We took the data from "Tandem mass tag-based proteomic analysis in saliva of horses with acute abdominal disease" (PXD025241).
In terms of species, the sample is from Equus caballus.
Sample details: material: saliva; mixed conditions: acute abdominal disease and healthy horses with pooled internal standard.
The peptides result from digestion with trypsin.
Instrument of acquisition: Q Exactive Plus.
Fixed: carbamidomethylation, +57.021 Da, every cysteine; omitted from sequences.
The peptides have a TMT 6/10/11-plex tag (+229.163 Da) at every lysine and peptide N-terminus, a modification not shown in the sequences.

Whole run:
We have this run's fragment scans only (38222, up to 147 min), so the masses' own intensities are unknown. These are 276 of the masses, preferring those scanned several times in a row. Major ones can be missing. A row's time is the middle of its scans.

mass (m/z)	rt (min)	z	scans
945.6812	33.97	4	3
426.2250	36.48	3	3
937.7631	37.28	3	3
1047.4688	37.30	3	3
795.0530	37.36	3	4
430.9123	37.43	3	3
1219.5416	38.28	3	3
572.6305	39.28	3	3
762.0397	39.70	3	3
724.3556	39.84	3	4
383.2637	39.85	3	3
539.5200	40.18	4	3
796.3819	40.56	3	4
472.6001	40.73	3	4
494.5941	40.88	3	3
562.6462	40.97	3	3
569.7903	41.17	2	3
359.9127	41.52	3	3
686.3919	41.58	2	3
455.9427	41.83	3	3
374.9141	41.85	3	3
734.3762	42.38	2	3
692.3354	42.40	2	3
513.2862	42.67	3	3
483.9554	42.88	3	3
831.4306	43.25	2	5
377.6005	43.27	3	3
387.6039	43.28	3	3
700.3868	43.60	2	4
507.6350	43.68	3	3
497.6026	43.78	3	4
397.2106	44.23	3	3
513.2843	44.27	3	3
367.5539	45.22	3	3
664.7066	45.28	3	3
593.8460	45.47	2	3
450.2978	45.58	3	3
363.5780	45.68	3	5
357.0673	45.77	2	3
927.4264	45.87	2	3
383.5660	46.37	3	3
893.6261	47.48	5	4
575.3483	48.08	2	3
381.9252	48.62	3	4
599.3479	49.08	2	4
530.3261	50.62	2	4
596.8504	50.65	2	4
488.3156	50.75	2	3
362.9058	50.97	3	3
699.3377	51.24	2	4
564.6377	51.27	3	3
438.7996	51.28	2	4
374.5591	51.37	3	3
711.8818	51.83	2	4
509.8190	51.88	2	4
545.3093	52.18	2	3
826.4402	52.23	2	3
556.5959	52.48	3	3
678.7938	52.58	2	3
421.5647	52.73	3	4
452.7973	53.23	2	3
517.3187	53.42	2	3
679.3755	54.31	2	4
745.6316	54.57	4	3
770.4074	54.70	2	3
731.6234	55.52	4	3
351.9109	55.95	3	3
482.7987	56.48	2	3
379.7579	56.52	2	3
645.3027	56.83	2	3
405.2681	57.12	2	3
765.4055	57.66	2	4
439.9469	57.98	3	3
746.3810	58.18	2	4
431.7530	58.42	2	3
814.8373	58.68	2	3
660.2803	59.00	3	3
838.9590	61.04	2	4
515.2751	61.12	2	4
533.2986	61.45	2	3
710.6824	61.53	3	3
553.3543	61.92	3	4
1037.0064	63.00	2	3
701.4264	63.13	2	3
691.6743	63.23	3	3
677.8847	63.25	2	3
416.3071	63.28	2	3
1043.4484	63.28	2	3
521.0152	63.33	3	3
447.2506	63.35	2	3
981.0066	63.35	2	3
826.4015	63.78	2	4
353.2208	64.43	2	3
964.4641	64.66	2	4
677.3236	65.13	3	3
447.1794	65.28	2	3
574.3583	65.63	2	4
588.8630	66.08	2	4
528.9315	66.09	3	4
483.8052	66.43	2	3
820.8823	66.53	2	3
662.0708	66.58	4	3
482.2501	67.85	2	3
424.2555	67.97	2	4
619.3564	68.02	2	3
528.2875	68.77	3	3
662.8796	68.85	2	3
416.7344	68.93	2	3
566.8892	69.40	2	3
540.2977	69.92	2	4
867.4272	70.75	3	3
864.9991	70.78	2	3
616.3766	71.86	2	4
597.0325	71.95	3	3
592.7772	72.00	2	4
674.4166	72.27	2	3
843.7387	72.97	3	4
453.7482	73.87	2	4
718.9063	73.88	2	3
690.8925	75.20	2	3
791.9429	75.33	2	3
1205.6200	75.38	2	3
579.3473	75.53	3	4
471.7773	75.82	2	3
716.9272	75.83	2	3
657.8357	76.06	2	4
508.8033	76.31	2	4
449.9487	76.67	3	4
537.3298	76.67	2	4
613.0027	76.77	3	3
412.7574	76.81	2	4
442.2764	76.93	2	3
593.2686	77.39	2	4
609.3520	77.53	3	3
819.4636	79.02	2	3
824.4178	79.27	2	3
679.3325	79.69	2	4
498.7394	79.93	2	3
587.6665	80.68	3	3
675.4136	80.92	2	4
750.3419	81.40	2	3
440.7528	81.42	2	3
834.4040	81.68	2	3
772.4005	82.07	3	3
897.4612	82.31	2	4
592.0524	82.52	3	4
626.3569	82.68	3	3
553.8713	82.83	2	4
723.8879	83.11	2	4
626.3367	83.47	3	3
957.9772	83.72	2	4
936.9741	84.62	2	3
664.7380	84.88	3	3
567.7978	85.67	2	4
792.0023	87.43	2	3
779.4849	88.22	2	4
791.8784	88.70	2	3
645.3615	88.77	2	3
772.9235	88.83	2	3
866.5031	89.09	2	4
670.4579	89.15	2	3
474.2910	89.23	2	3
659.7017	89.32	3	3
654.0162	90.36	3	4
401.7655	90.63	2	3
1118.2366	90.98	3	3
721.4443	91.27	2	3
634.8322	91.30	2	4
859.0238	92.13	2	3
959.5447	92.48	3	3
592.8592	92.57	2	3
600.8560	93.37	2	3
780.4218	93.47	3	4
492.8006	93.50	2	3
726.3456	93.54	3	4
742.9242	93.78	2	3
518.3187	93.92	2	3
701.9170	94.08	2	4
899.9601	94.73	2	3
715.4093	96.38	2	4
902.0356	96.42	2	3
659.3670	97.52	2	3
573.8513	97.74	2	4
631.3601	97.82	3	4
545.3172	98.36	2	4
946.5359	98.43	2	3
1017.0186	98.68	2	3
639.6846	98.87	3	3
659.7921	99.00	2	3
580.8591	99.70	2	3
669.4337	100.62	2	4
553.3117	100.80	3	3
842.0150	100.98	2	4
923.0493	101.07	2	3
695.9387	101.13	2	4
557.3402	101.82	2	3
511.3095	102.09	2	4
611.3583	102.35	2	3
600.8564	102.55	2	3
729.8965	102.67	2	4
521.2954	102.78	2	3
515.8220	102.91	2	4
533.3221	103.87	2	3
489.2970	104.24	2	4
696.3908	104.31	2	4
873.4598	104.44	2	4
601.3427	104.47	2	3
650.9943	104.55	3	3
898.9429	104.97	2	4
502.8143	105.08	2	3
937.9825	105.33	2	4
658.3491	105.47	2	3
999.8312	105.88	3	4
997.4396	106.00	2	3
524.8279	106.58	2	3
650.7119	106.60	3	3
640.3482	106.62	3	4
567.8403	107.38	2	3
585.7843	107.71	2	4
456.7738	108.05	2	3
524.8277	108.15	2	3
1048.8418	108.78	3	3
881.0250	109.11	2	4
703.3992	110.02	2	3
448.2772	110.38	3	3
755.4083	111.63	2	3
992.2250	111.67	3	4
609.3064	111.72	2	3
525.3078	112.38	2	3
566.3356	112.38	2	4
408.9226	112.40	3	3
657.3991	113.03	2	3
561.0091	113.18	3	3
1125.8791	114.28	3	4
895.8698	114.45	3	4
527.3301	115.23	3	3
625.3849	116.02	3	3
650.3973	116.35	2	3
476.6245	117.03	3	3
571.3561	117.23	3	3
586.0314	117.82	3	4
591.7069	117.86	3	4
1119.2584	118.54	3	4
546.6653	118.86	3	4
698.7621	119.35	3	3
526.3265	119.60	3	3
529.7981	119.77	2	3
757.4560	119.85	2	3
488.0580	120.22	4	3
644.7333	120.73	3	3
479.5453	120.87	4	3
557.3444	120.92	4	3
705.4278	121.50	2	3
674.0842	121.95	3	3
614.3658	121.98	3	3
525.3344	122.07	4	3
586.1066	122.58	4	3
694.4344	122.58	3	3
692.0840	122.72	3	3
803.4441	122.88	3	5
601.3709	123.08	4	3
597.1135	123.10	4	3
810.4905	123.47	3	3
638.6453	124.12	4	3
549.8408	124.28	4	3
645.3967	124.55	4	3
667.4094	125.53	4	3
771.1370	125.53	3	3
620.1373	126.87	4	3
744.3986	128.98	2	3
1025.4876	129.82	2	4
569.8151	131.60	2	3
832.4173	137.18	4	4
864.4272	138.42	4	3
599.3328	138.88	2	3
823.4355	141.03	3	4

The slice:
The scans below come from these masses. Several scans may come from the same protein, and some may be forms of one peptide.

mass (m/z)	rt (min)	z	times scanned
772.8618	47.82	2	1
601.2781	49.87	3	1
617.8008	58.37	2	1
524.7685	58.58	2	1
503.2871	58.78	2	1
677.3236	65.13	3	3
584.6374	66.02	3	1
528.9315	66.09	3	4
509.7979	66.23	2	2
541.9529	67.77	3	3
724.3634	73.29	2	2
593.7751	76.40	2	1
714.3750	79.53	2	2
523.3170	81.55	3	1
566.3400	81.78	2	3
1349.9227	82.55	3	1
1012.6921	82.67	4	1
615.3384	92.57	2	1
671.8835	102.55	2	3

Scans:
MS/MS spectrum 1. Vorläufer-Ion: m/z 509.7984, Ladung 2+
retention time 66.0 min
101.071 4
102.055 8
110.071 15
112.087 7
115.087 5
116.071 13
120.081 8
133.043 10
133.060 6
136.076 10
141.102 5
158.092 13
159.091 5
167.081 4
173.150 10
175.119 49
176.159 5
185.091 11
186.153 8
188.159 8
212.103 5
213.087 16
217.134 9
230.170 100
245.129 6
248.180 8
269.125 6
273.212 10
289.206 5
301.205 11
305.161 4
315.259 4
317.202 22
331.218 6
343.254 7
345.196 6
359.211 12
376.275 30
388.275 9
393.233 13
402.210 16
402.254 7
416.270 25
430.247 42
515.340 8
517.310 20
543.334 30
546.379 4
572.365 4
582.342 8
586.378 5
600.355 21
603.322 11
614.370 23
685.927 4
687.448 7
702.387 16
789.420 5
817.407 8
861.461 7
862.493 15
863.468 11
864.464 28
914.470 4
Possible sequences: {"SVPSPFR": "90%"}
Peak assignments: y(1) at 175.12, y(5) at 603.32, y(6) at 702.39, b(1) at 317.20, b(2) at 416.27, b(4) at 600.36, y(1)-NH3 at 158.09, y(2)-NH3 at 305.16, y(3)-NH3 at 402.21, y(4)-NH3++ at 245.13, b(4)-H2O at 582.34, a(1) at 289.21, a(2) at 388.28, Imm-R-NH3 at 112.09, Imm-F at 120.08, cleaved tag at 230.17

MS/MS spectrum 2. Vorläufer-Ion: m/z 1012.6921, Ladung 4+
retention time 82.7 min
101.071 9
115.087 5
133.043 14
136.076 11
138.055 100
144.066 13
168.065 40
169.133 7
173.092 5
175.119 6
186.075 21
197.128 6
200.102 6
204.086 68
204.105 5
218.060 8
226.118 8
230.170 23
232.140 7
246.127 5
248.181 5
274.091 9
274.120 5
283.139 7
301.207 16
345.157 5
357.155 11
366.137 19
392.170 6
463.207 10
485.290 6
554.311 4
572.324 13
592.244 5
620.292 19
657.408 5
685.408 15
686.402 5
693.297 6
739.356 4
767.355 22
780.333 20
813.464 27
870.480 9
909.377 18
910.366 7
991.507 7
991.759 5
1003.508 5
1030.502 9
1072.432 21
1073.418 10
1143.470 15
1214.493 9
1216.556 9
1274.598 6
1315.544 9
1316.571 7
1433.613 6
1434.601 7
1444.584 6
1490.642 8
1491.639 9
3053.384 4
Possible sequences: {"APSSLQGCGEGCGPQGCPVCLAQETAAYESTEACGR via the M+3 peak": "65%", "APSSLQGCGEGCGPQ(+0.98)GCPVCLAQETAAYESTEACGR via the M+2 peak": "15%", "APSSLQGCGEGCGPQGCPVCLAQ(+0.98)ETAAYESTEACGR via the M+2 peak": "15%"}
A deamidated peptide is hard to tell from a heavier isotope of the unmodified one.
Peak assignments, taking the likeliest candidate: y(1) at 175.12, y(2) at 232.14, y(3) at 392.17, y(4) at 463.21, y(5) at 592.24, y(6) at 693.30, y(7) at 780.33, y(8) at 909.38, y(9) at 1072.43, y(10) at 1143.47, y(11) at 1214.49, y(12) at 1315.54, y(13) at 1444.58, b(1) at 301.21, b(3) at 485.29, b(4) at 572.32, b(5) at 685.41, b(6) at 813.46, b(7) at 870.48, b(8) at 1030.50, b(12) at 1433.61, b(13) at 1490.64, b(4)-H2O at 554.31, a(5) at 657.41, int. GPQ at 283.14, int. CLA at 345.16, int. CPV at 357.16, Imm-Q at 101.07, Imm-C(cam) at 133.04, Imm-Y at 136.08, cleaved tag at 230.17, b(13) M+1 at 1491.64

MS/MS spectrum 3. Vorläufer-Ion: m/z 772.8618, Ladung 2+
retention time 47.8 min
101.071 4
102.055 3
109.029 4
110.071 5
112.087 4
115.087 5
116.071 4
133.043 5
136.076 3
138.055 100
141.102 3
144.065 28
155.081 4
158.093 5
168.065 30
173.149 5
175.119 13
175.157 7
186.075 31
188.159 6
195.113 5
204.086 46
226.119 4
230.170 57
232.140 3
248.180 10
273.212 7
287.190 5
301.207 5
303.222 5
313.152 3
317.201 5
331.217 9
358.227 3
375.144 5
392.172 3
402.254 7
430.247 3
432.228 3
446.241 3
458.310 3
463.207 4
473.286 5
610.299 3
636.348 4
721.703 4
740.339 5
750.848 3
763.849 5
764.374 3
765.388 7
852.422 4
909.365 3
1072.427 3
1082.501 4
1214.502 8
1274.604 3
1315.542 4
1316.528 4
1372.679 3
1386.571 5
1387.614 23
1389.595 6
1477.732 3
Possible sequences: {"TAAYESTEACGR": "99%"}
Peak assignments: y(1) at 175.12, y(2) at 232.14, y(3) at 392.17, y(4) at 463.21, y(8) at 909.37, y(9) at 1072.43, y(11) at 1214.50, b(1) at 331.22, b(2) at 402.25, b(3) at 473.29, b(4) at 636.35, b(5) at 765.39, b(6) at 852.42, b(8) at 1082.50, y(1)-NH3 at 158.09, y(3)-NH3 at 375.14, a(1) at 303.22, prec-H2O++ at 763.85, Imm-E at 102.06, Imm-R-NH3 at 112.09, Imm-C(cam) at 133.04, Imm-Y at 136.08, cleaved tag at 230.17

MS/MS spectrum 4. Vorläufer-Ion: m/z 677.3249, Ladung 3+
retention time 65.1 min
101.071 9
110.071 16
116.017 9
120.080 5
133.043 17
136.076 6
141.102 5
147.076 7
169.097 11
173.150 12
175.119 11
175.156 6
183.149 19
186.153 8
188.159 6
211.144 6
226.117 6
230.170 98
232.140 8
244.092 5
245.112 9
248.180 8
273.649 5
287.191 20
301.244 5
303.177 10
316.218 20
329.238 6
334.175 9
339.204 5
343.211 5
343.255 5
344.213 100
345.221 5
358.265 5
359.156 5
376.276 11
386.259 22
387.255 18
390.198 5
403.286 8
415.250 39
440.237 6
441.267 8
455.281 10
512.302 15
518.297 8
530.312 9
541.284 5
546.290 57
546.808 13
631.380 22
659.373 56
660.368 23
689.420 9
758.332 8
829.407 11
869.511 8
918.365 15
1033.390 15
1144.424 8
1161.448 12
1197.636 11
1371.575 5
Possible sequences: {"GVCIPIQDCGCTHAGR": "99%"}
Peak assignments: y(1) at 175.12, y(2) at 232.14, y(3) at 303.18, y(4) at 440.24, y(5) at 541.28, y(7) at 758.33, y(8) at 918.37, y(9) at 1033.39, y(10) at 1161.45, y(12) at 1371.58, b(1) at 287.19, b(2) at 386.26, b(3) at 546.29, b(4) at 659.37, b(6) at 869.51, y(10)-NH3 at 1144.42, a(2) at 358.27, a(3) at 518.30, a(4) at 631.38, int. PIQ at 339.20, Imm-Q at 101.07, Imm-H at 110.07, Imm-C(cam) at 133.04, cleaved tag at 230.17

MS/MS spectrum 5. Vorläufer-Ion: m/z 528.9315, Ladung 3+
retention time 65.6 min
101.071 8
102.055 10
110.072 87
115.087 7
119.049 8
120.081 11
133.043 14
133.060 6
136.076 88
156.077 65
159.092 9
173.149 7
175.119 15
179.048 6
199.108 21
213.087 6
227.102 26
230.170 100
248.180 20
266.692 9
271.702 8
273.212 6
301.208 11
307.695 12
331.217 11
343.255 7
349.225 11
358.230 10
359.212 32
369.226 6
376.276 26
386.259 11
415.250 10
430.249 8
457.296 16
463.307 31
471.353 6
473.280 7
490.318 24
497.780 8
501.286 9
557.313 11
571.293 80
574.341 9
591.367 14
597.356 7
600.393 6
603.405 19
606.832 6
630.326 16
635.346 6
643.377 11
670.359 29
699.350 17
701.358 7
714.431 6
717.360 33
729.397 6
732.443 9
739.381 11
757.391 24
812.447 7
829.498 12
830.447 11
Possible sequences: {"LRDPEGPFAGCH": "65%"}
Peak assignments: y(1) at 156.08, b(1) at 343.26, b(3)++ at 307.70, b(7)++ at 497.78, b(9)++ at 606.83, b(10)++ at 635.35, b(3)-NH3 at 597.36, Imm-E at 102.06, Imm-H at 110.07, Imm-F at 120.08, Imm-C(cam) at 133.04, cleaved tag at 230.17

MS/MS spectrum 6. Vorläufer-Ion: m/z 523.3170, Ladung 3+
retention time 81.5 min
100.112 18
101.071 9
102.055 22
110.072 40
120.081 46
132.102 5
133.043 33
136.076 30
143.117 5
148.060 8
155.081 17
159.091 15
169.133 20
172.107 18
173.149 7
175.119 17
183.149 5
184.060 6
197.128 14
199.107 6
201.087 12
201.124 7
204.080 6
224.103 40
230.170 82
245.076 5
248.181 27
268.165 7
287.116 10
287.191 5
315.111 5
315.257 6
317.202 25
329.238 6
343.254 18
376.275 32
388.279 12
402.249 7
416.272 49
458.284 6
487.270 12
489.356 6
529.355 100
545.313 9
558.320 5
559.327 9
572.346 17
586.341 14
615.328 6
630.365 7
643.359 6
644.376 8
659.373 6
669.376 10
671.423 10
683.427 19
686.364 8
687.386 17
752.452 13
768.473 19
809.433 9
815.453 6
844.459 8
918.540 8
Possible sequences: {"GEAVTLPVAVGAVR": "90%"}
Peak assignments: y(1) at 175.12, y(4) at 402.25, y(6) at 572.35, y(7) at 671.42, y(8) at 768.47, b(1) at 287.19, b(3) at 487.27, b(4) at 586.34, b(5) at 687.39, b(5)-H2O at 669.38, Imm-E at 102.06, cleaved tag at 230.17

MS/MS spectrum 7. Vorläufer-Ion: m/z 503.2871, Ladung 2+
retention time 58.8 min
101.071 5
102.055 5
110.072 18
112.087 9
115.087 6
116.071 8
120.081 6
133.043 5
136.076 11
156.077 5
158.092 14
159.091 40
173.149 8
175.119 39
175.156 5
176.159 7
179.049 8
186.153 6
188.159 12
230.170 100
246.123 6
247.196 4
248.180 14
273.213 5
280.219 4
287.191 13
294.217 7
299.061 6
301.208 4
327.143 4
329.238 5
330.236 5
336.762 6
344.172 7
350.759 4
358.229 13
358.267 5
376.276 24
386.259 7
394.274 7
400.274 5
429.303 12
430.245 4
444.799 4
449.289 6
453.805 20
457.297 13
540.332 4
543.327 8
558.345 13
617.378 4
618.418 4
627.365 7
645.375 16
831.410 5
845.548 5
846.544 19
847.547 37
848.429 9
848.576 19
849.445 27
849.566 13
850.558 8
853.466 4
Possible sequences: {"GAVTSWR": "99%"}
Peak assignments: y(1) at 175.12, b(1) at 287.19, b(2) at 358.23, b(3) at 457.30, b(4) at 558.35, b(5) at 645.38, y(1)-NH3 at 158.09, y(2)-NH3 at 344.17, b(4)-H2O at 540.33, b(5)-H2O at 627.37, a(2) at 330.24, a(3) at 429.30, a(5) at 617.38, Imm-R-NH3 at 112.09, Imm-W at 159.09, cleaved tag at 230.17

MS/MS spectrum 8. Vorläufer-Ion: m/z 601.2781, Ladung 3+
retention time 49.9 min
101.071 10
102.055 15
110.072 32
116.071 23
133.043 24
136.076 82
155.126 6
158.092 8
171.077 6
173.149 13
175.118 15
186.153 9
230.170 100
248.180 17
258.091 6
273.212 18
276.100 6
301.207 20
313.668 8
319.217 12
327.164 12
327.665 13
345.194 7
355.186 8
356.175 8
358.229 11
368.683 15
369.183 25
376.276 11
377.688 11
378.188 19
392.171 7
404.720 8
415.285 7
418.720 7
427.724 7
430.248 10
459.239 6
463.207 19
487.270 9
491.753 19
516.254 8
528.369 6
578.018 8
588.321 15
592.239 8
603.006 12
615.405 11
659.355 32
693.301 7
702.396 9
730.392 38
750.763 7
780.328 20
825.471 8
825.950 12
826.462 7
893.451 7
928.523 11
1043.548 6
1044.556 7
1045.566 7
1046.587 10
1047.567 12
Relative to scan 3, the neutral mass is about 257.10 Da heavier. The peaks in common include that scan's y(1), y(3) and y(4). Shifted by that mass: that scan's b(1) to 588.32 (b(3) here), b(2) to 659.36 (b(4) here), b(3) to 730.39 (b(5) here), b(4) to 893.45 (b(6) here).
Possible sequences: {"QETAAYESTEACGR": "99%"}
Peak assignments: y(1) at 175.12, y(3) at 392.17, y(4) at 463.21, y(6) at 693.30, y(7) at 780.33, b(1) at 358.23, b(2) at 487.27, b(3) at 588.32, b(4) at 659.36, b(5) at 730.39, b(6) at 893.45, y(1)-NH3 at 158.09, a(5) at 702.40, Imm-Q at 101.07, Imm-E at 102.06, Imm-C(cam) at 133.04, Imm-Y at 136.08, cleaved tag at 230.17

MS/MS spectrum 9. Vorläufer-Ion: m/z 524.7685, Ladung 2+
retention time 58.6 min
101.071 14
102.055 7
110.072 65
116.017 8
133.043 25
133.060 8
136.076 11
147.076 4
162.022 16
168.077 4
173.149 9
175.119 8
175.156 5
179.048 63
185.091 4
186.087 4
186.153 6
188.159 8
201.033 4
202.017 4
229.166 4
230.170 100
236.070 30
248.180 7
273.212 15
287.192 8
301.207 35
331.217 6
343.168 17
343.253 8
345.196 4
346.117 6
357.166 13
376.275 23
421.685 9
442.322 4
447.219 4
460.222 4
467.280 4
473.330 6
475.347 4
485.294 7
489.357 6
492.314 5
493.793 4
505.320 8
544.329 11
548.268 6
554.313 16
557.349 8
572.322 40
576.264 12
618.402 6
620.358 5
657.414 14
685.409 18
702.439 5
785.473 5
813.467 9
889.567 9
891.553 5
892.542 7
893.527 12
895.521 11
Possible sequences: {"APSSLQGC": "99%"}
Peak assignments: y(1) at 179.05, y(2) at 236.07, b(1) at 301.21, b(3) at 485.29, b(4) at 572.32, b(5) at 685.41, b(6) at 813.47, y(3)-H2O at 346.12, b(3)-H2O at 467.28, b(4)-H2O at 554.31, a(1) at 273.21, a(4) at 544.33, a(5) at 657.41, a(6) at 785.47, Imm-Q at 101.07, Imm-C(cam) at 133.04, cleaved tag at 230.17

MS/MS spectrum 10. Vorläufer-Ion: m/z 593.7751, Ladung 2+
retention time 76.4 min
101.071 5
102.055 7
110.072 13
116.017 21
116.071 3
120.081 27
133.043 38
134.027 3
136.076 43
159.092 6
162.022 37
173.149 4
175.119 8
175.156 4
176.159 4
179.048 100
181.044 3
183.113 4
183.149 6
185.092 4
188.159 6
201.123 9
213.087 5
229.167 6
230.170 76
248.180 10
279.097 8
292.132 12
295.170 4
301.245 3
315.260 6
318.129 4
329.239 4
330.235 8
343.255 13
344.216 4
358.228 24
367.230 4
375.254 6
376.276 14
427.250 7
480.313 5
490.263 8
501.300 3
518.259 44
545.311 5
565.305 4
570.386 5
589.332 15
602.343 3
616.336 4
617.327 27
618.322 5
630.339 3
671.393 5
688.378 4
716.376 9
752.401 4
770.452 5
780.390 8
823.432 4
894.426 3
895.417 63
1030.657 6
Possible sequences: {"QCVYDLC": "98%"}
Peak assignments: y(1) at 179.05, y(2) at 292.13, b(1) at 358.23, b(2) at 518.26, b(3) at 617.33, b(4) at 780.39, b(5) at 895.42, a(1) at 330.24, a(2) at 490.26, a(3) at 589.33, int. YD at 279.10, Imm-Q at 101.07, Imm-C(cam) at 133.04, Imm-Y at 136.08, cleaved tag at 230.17

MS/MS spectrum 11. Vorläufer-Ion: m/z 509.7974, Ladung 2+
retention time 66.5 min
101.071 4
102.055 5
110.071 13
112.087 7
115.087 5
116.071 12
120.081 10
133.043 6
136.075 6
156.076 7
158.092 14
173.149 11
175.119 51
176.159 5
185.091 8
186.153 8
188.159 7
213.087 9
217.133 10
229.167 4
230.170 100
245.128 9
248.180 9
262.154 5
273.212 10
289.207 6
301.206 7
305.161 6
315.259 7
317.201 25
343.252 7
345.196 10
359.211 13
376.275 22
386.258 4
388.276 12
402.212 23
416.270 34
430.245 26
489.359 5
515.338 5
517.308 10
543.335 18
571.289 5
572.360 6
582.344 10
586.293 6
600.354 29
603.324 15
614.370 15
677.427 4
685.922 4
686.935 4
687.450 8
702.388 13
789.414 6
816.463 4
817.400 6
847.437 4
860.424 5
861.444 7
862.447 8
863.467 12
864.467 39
Same precursor as scan 1. The peaks in common include that scan's b(1), b(2), b(4), y(1), y(5) and y(6).
Possible sequences: {"SVPSPFR": "95%"}
Peak assignments: y(1) at 175.12, y(5) at 603.32, y(6) at 702.39, b(1) at 317.20, b(2) at 416.27, b(4) at 600.35, y(1)-NH3 at 158.09, y(2)-NH3 at 305.16, y(3)-NH3 at 402.21, y(4)-NH3++ at 245.13, y(5)-NH3 at 586.29, b(4)-H2O at 582.34, a(1) at 289.21, a(2) at 388.28, a(4) at 572.36, Imm-R-NH3 at 112.09, Imm-F at 120.08, cleaved tag at 230.17

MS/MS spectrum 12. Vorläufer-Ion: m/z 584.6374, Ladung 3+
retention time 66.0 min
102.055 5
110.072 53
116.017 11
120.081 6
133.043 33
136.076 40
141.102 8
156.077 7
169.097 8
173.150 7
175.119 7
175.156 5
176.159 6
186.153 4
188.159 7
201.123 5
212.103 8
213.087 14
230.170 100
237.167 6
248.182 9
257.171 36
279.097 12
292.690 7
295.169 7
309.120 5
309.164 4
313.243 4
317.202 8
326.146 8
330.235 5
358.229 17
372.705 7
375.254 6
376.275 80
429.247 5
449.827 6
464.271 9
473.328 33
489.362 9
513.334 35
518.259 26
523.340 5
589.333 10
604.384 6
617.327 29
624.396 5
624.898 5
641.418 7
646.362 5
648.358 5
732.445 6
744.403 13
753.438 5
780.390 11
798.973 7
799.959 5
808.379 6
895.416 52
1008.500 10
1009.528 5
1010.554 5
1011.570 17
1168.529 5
Compared with scan 10, the neutral mass is about 565.35 Da heavier. Shared peaks include scan 10's b(1), b(2), b(3), b(4) and b(5). Shifted by that mass: scan 10's y(1) to 744.40 (y(4) here).
Possible sequences: {"QCVYDLCAHK": "99%"}
Peak assignments: y(1) at 376.28, y(2) at 513.33, y(2)++ at 257.17, y(3)++ at 292.69, y(4) at 744.40, y(4)++ at 372.71, y(5)++ at 429.25, b(1) at 358.23, b(2) at 518.26, b(3) at 617.33, b(4) at 780.39, b(5) at 895.42, b(6) at 1008.50, b(7) at 1168.53, a(1) at 330.24, a(3) at 589.33, int. YD at 279.10, Imm-H at 110.07, Imm-C(cam) at 133.04, Imm-Y at 136.08, cleaved tag at 230.17

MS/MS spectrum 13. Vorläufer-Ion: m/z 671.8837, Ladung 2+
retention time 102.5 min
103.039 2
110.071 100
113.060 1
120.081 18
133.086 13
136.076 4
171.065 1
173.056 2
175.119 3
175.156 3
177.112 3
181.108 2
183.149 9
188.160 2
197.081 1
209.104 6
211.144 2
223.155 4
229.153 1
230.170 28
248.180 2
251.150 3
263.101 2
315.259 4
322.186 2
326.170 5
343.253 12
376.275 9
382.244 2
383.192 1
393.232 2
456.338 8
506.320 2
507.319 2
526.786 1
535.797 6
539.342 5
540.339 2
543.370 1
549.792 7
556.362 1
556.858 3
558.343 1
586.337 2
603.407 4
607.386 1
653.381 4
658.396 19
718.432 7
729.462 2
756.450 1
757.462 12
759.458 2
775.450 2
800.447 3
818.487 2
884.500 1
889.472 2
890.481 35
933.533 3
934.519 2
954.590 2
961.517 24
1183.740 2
Possible sequences: {"LLFDGDAHIL": "99%"}
Peak assignments: y(3) at 382.24, b(1) at 343.25, b(2) at 456.34, b(3) at 603.41, b(4) at 718.43, b(5) at 775.45, b(6) at 890.48, b(7) at 961.52, b(8)++ at 549.79, a(1) at 315.26, int. DG at 173.06, int. AH-CO at 181.11, int. AH at 209.10, int. HI-CO at 223.16, int. HI at 251.15, int. FD at 263.10, int. AHI at 322.19, Imm-H at 110.07, Imm-F at 120.08, cleaved tag at 230.17

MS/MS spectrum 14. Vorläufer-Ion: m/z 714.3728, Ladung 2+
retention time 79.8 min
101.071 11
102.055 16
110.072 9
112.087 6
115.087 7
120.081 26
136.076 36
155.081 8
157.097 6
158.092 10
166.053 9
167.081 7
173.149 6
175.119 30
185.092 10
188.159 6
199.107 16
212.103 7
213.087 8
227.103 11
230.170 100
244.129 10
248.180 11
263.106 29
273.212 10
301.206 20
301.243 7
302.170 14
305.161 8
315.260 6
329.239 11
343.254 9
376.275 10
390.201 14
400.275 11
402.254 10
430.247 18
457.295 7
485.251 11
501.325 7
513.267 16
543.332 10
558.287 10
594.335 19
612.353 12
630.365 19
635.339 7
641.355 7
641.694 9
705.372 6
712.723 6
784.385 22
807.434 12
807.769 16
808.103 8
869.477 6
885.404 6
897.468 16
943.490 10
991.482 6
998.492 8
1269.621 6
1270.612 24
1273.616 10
Possible sequences: {"AELSPSEYFR": "99%"}
Peak assignments: y(1) at 175.12, y(3) at 485.25, y(7) at 885.40, y(8) at 998.49, b(1) at 301.21, b(2) at 430.25, b(3) at 543.33, b(4) at 630.37, b(7) at 943.49, y(1)-NH3 at 158.09, y(2)-NH3 at 305.16, b(4)-H2O at 612.35, a(1) at 273.21, a(2) at 402.25, prec-H2O++ at 705.37, Imm-E at 102.06, Imm-R-NH3 at 112.09, Imm-F at 120.08, Imm-Y at 136.08, cleaved tag at 230.17

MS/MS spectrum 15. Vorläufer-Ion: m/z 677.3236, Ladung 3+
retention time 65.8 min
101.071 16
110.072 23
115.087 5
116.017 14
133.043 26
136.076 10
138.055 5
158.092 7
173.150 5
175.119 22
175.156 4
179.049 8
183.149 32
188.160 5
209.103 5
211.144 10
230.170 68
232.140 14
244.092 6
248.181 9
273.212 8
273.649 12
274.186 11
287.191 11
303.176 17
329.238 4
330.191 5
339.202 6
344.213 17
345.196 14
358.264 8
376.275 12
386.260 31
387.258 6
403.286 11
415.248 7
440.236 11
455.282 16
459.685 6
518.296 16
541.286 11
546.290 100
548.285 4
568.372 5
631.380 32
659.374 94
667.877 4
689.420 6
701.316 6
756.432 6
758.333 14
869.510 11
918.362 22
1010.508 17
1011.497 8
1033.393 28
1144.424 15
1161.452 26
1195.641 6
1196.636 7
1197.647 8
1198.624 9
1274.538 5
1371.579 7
The same precursor as scan 4. Recurring here: scan 4's y(3), y(4), y(5), y(7), y(8), y(9), y(10) and y(12).
Possible sequences: {"GVCIPIQDCGCTHAGR": "99%"}
Peak assignments: y(1) at 175.12, y(2) at 232.14, y(3) at 303.18, y(4) at 440.24, y(5) at 541.29, y(6) at 701.32, y(7) at 758.33, y(8) at 918.36, y(8)++ at 459.69, y(9) at 1033.39, y(10) at 1161.45, y(11) at 1274.54, y(12) at 1371.58, b(1) at 287.19, b(2) at 386.26, b(3) at 546.29, b(4) at 659.37, b(5) at 756.43, b(6) at 869.51, y(1)-NH3 at 158.09, y(10)-NH3 at 1144.42, a(2) at 358.26, a(3) at 518.30, a(4) at 631.38, int. IP-CO at 183.15, int. HA at 209.10, int. IP at 211.14, int. QD at 244.09, int. PIQ at 339.20, Imm-Q at 101.07, Imm-H at 110.07, Imm-C(cam) at 133.04, cleaved tag at 230.17

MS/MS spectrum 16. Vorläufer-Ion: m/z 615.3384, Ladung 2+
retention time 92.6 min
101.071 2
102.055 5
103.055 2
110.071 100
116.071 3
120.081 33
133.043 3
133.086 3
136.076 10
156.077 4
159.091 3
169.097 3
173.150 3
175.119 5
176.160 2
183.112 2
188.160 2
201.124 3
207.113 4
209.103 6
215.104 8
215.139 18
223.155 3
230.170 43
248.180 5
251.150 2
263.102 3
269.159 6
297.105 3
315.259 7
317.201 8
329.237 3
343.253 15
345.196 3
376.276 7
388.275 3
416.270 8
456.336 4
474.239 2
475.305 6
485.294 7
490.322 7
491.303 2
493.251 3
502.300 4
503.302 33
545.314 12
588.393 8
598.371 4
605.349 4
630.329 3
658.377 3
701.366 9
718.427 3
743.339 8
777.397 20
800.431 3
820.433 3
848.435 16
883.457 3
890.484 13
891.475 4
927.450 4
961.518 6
Possible sequences: {"LLFDGDAHI": "45%"}
Peak assignments: y(2) at 269.16, b(1) at 343.25, b(2) at 456.34, b(4) at 718.43, b(6) at 890.48, b(7) at 961.52, y(2)-H2O at 251.15, a(1) at 315.26, Imm-H at 110.07, Imm-F at 120.08, cleaved tag at 230.17

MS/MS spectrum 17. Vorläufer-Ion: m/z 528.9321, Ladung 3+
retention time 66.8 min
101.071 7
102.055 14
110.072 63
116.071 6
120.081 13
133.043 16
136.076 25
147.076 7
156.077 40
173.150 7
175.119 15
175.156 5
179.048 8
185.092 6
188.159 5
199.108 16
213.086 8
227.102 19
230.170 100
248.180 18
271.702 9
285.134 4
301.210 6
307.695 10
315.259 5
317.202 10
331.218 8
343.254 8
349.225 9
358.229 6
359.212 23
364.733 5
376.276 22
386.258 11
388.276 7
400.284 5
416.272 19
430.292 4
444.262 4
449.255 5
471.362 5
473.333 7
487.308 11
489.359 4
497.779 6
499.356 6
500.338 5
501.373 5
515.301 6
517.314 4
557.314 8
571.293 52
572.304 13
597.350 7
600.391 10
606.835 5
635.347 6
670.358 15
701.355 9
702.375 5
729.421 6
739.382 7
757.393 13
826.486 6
Possible sequences: {"LRDPEGPFAGCH": "80%"}
Peak assignments: y(1) at 156.08, b(1) at 343.25, b(2) at 499.36, b(3)++ at 307.70, b(6)++ at 449.26, b(7)++ at 497.78, b(9)++ at 606.84, b(10)++ at 635.35, b(3)-NH3 at 597.35, a(1) at 315.26, a(2) at 471.36, Imm-E at 102.06, Imm-H at 110.07, Imm-F at 120.08, Imm-C(cam) at 133.04, cleaved tag at 230.17

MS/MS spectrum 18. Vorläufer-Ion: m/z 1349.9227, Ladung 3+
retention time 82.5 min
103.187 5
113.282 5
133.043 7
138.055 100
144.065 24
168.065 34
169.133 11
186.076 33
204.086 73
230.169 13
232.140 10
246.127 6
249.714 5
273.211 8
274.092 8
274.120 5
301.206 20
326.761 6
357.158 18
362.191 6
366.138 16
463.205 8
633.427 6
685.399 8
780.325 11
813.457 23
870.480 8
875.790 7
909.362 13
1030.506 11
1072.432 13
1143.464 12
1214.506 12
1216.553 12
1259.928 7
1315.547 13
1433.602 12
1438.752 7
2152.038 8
Possible sequences: {"APSSLQGCGEGCGPQGCPVCLAQETAAYESTEACGR via the M+3 peak": "85%"}
Peak assignments: y(2) at 232.14, y(4) at 463.21, y(7) at 780.33, y(8) at 909.36, y(9) at 1072.43, y(10) at 1143.46, y(11) at 1214.51, y(12) at 1315.55, b(1) at 301.21, b(5) at 685.40, b(6) at 813.46, b(7) at 870.48, b(8) at 1030.51, b(10) at 1216.55, b(12) at 1433.60, a(1) at 273.21, int. CPV at 357.16, Imm-C(cam) at 133.04, cleaved tag at 230.17

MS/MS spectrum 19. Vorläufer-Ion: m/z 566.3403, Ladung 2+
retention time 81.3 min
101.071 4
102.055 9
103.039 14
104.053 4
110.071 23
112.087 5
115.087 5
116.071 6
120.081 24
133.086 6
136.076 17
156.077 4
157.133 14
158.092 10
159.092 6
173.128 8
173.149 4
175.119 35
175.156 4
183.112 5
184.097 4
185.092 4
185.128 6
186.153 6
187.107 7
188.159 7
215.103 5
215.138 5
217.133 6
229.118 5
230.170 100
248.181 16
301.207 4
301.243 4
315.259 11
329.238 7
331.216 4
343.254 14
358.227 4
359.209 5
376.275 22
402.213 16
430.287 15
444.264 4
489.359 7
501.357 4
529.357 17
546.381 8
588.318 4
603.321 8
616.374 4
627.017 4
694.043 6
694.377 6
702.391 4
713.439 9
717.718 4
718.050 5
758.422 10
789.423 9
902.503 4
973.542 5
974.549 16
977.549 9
Against scan 1, the neutral mass is about 113.08 Da heavier. The peaks in common include that scan's y(1), y(5) and y(6). Moved by the same mass: scan 1's b(1) to 430.29 (b(2) here), b(2) to 529.36 (b(3) here), b(4) to 713.44 (b(5) here).
Possible sequences: {"ISVPSPFR": "98%"}
Peak assignments: y(1) at 175.12, y(5) at 603.32, y(6) at 702.39, y(7) at 789.42, b(1) at 343.25, b(2) at 430.29, b(3) at 529.36, b(5) at 713.44, y(1)-NH3 at 158.09, y(3)-NH3 at 402.21, a(1) at 315.26, a(3) at 501.36, Imm-R-NH3 at 112.09, Imm-F at 120.08, cleaved tag at 230.17

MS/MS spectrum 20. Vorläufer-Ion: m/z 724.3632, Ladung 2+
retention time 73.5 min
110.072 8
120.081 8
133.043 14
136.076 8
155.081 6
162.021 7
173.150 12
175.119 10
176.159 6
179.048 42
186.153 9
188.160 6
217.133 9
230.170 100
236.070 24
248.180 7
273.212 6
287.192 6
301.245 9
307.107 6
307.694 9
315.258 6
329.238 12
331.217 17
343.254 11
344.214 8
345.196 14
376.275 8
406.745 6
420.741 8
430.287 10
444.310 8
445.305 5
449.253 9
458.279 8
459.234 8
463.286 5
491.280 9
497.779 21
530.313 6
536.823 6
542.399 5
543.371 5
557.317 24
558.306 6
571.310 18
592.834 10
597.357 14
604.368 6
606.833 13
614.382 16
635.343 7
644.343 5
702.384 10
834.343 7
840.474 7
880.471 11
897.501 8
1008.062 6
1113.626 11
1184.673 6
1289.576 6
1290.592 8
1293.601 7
Possible sequences: {"LRDPEGPFAGC": "99%"}
Peak assignments: y(1) at 179.05, y(2) at 236.07, y(3) at 307.11, y(8) at 834.34, b(1) at 343.25, b(3) at 614.38, b(5) at 840.47, b(5)++ at 420.74, b(6) at 897.50, b(6)++ at 449.25, b(7)++ at 497.78, b(8)++ at 571.31, b(9)++ at 606.83, b(10)++ at 635.34, b(3)-NH3 at 597.36, b(6)-NH3 at 880.47, a(1) at 315.26, Imm-F at 120.08, Imm-C(cam) at 133.04, cleaved tag at 230.17

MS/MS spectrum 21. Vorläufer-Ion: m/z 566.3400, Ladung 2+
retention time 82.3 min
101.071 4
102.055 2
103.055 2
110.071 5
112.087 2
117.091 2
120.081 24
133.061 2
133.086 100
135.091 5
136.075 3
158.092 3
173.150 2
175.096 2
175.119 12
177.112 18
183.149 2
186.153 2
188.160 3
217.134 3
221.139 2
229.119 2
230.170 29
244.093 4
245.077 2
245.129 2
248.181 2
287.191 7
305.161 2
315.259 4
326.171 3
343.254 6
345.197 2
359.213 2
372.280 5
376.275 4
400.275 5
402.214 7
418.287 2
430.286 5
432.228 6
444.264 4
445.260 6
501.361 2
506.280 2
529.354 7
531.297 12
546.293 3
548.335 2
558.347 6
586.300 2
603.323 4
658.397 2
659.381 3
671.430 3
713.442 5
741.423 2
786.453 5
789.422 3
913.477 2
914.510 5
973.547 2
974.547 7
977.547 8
Same precursor as scan 19. Recurring here: scan 19's b(1), b(2), b(3), b(5), y(1), y(5) and y(7).
Possible sequences: {"ISVPSPFR": "99%"}
Peak assignments: y(1) at 175.12, y(5) at 603.32, y(7) at 789.42, b(1) at 343.25, b(2) at 430.29, b(3) at 529.35, b(5) at 713.44, y(1)-NH3 at 158.09, y(2)-NH3 at 305.16, y(3)-NH3 at 402.21, y(4)-NH3++ at 245.13, y(5)-NH3 at 586.30, a(1) at 315.26, a(3) at 501.36, Imm-R-NH3 at 112.09, Imm-F at 120.08, cleaved tag at 230.17

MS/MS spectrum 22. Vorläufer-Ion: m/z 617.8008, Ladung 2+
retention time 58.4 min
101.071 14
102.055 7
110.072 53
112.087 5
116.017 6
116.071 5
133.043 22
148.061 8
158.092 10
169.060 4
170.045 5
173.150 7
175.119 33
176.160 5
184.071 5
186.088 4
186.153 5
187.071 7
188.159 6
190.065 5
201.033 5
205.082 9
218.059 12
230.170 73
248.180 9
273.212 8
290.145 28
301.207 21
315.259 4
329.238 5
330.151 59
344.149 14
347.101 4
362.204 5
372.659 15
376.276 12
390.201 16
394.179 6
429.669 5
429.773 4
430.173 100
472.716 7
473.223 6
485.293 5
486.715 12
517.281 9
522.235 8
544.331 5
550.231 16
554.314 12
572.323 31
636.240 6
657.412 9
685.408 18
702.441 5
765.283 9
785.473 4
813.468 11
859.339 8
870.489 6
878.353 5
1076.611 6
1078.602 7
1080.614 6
Compared with scan 9, this peptide measures about 186.06 Da heavier. Recurring here: scan 9's b(1), b(3), b(4), b(5) and b(6).
Possible sequences: {"APSSLQGCGE": "99%"}
Peak assignments: y(1) at 148.06, y(2) at 205.08, b(1) at 301.21, b(3) at 485.29, b(4) at 572.32, b(5) at 685.41, b(6) at 813.47, b(7) at 870.49, y(2)-H2O at 187.07, y(3)-H2O at 347.10, b(4)-H2O at 554.31, a(1) at 273.21, a(4) at 544.33, a(5) at 657.41, a(6) at 785.47, Imm-Q at 101.07, Imm-E at 102.06, Imm-C(cam) at 133.04, cleaved tag at 230.17

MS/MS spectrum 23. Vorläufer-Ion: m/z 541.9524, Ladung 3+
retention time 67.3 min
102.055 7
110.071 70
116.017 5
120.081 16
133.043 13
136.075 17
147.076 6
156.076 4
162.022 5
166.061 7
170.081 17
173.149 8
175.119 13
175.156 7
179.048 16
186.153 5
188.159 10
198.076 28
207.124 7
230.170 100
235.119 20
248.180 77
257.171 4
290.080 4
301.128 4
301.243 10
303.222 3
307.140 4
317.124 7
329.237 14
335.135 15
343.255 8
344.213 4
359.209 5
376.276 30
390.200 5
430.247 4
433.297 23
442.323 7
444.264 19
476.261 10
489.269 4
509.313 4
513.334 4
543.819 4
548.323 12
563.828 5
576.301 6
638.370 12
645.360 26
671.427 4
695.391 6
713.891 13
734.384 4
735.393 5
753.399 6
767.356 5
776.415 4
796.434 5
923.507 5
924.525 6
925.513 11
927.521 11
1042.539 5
Possible sequences: {"CVYDLCAHK": "40%"}
Peak assignments: y(1) at 376.28, y(2) at 513.33, y(2)++ at 257.17, b(1) at 390.20, b(2) at 489.27, b(4) at 767.36, Imm-H at 110.07, Imm-C(cam) at 133.04, Imm-Y at 136.08, cleaved tag at 230.17

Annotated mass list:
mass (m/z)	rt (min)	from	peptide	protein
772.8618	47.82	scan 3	TAAYESTEACGR	FCGBP
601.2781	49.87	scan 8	QETAAYESTEACGR	FCGBP
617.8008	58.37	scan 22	APSSLQGCGE	FCGBP
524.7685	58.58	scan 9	APSSLQGC	FCGBP
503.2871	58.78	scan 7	GAVTSWR	FCGBP
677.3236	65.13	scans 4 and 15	GVCIPIQDCGCTHAGR	FCGBP
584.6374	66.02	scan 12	QCVYDLCAHK	FCGBP
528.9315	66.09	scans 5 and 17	LRDPEGPFAGCH (uncertain)	FCGBP, if the peptide is right
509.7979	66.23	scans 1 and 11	SVPSPFR	FCGBP
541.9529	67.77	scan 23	CVYDLCAHK (only a guess)	FCGBP, if the peptide is right
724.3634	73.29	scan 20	LRDPEGPFAGC	FCGBP
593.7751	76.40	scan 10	QCVYDLC	FCGBP
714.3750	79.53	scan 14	AELSPSEYFR	FCGBP
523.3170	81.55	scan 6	GEAVTLPVAVGAVR	FCGBP
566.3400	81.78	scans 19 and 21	ISVPSPFR	FCGBP
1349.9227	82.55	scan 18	APSSLQGCGEGCGPQGCPVCLAQETAAYESTEACGR via the M+3 peak	FCGBP
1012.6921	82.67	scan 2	APSSLQGCGEGCGPQGCPVCLAQETAAYESTEACGR via the M+3 peak (uncertain)	FCGBP
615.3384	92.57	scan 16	LLFDGDAHI (only a guess)	FCGBP, if the peptide is right
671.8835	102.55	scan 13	LLFDGDAHIL	FCGBP

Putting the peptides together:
- Scans 1, 2, 3, 4, 6, 7, 8, 9, 10, 11, 12, 13, 14, 15, 18, 19, 20, 21 and 22: 15 peptides of Fc gamma binding protein (FCGBP, A0A3Q2I7S8). These scans cover residues 2228-2241, 2259-2276, 2314-2360, 2362-2381, 2403-2409 and 2463-2478 of its 2702 residues. Scans 5, 16, 17 and 23 may belong here too.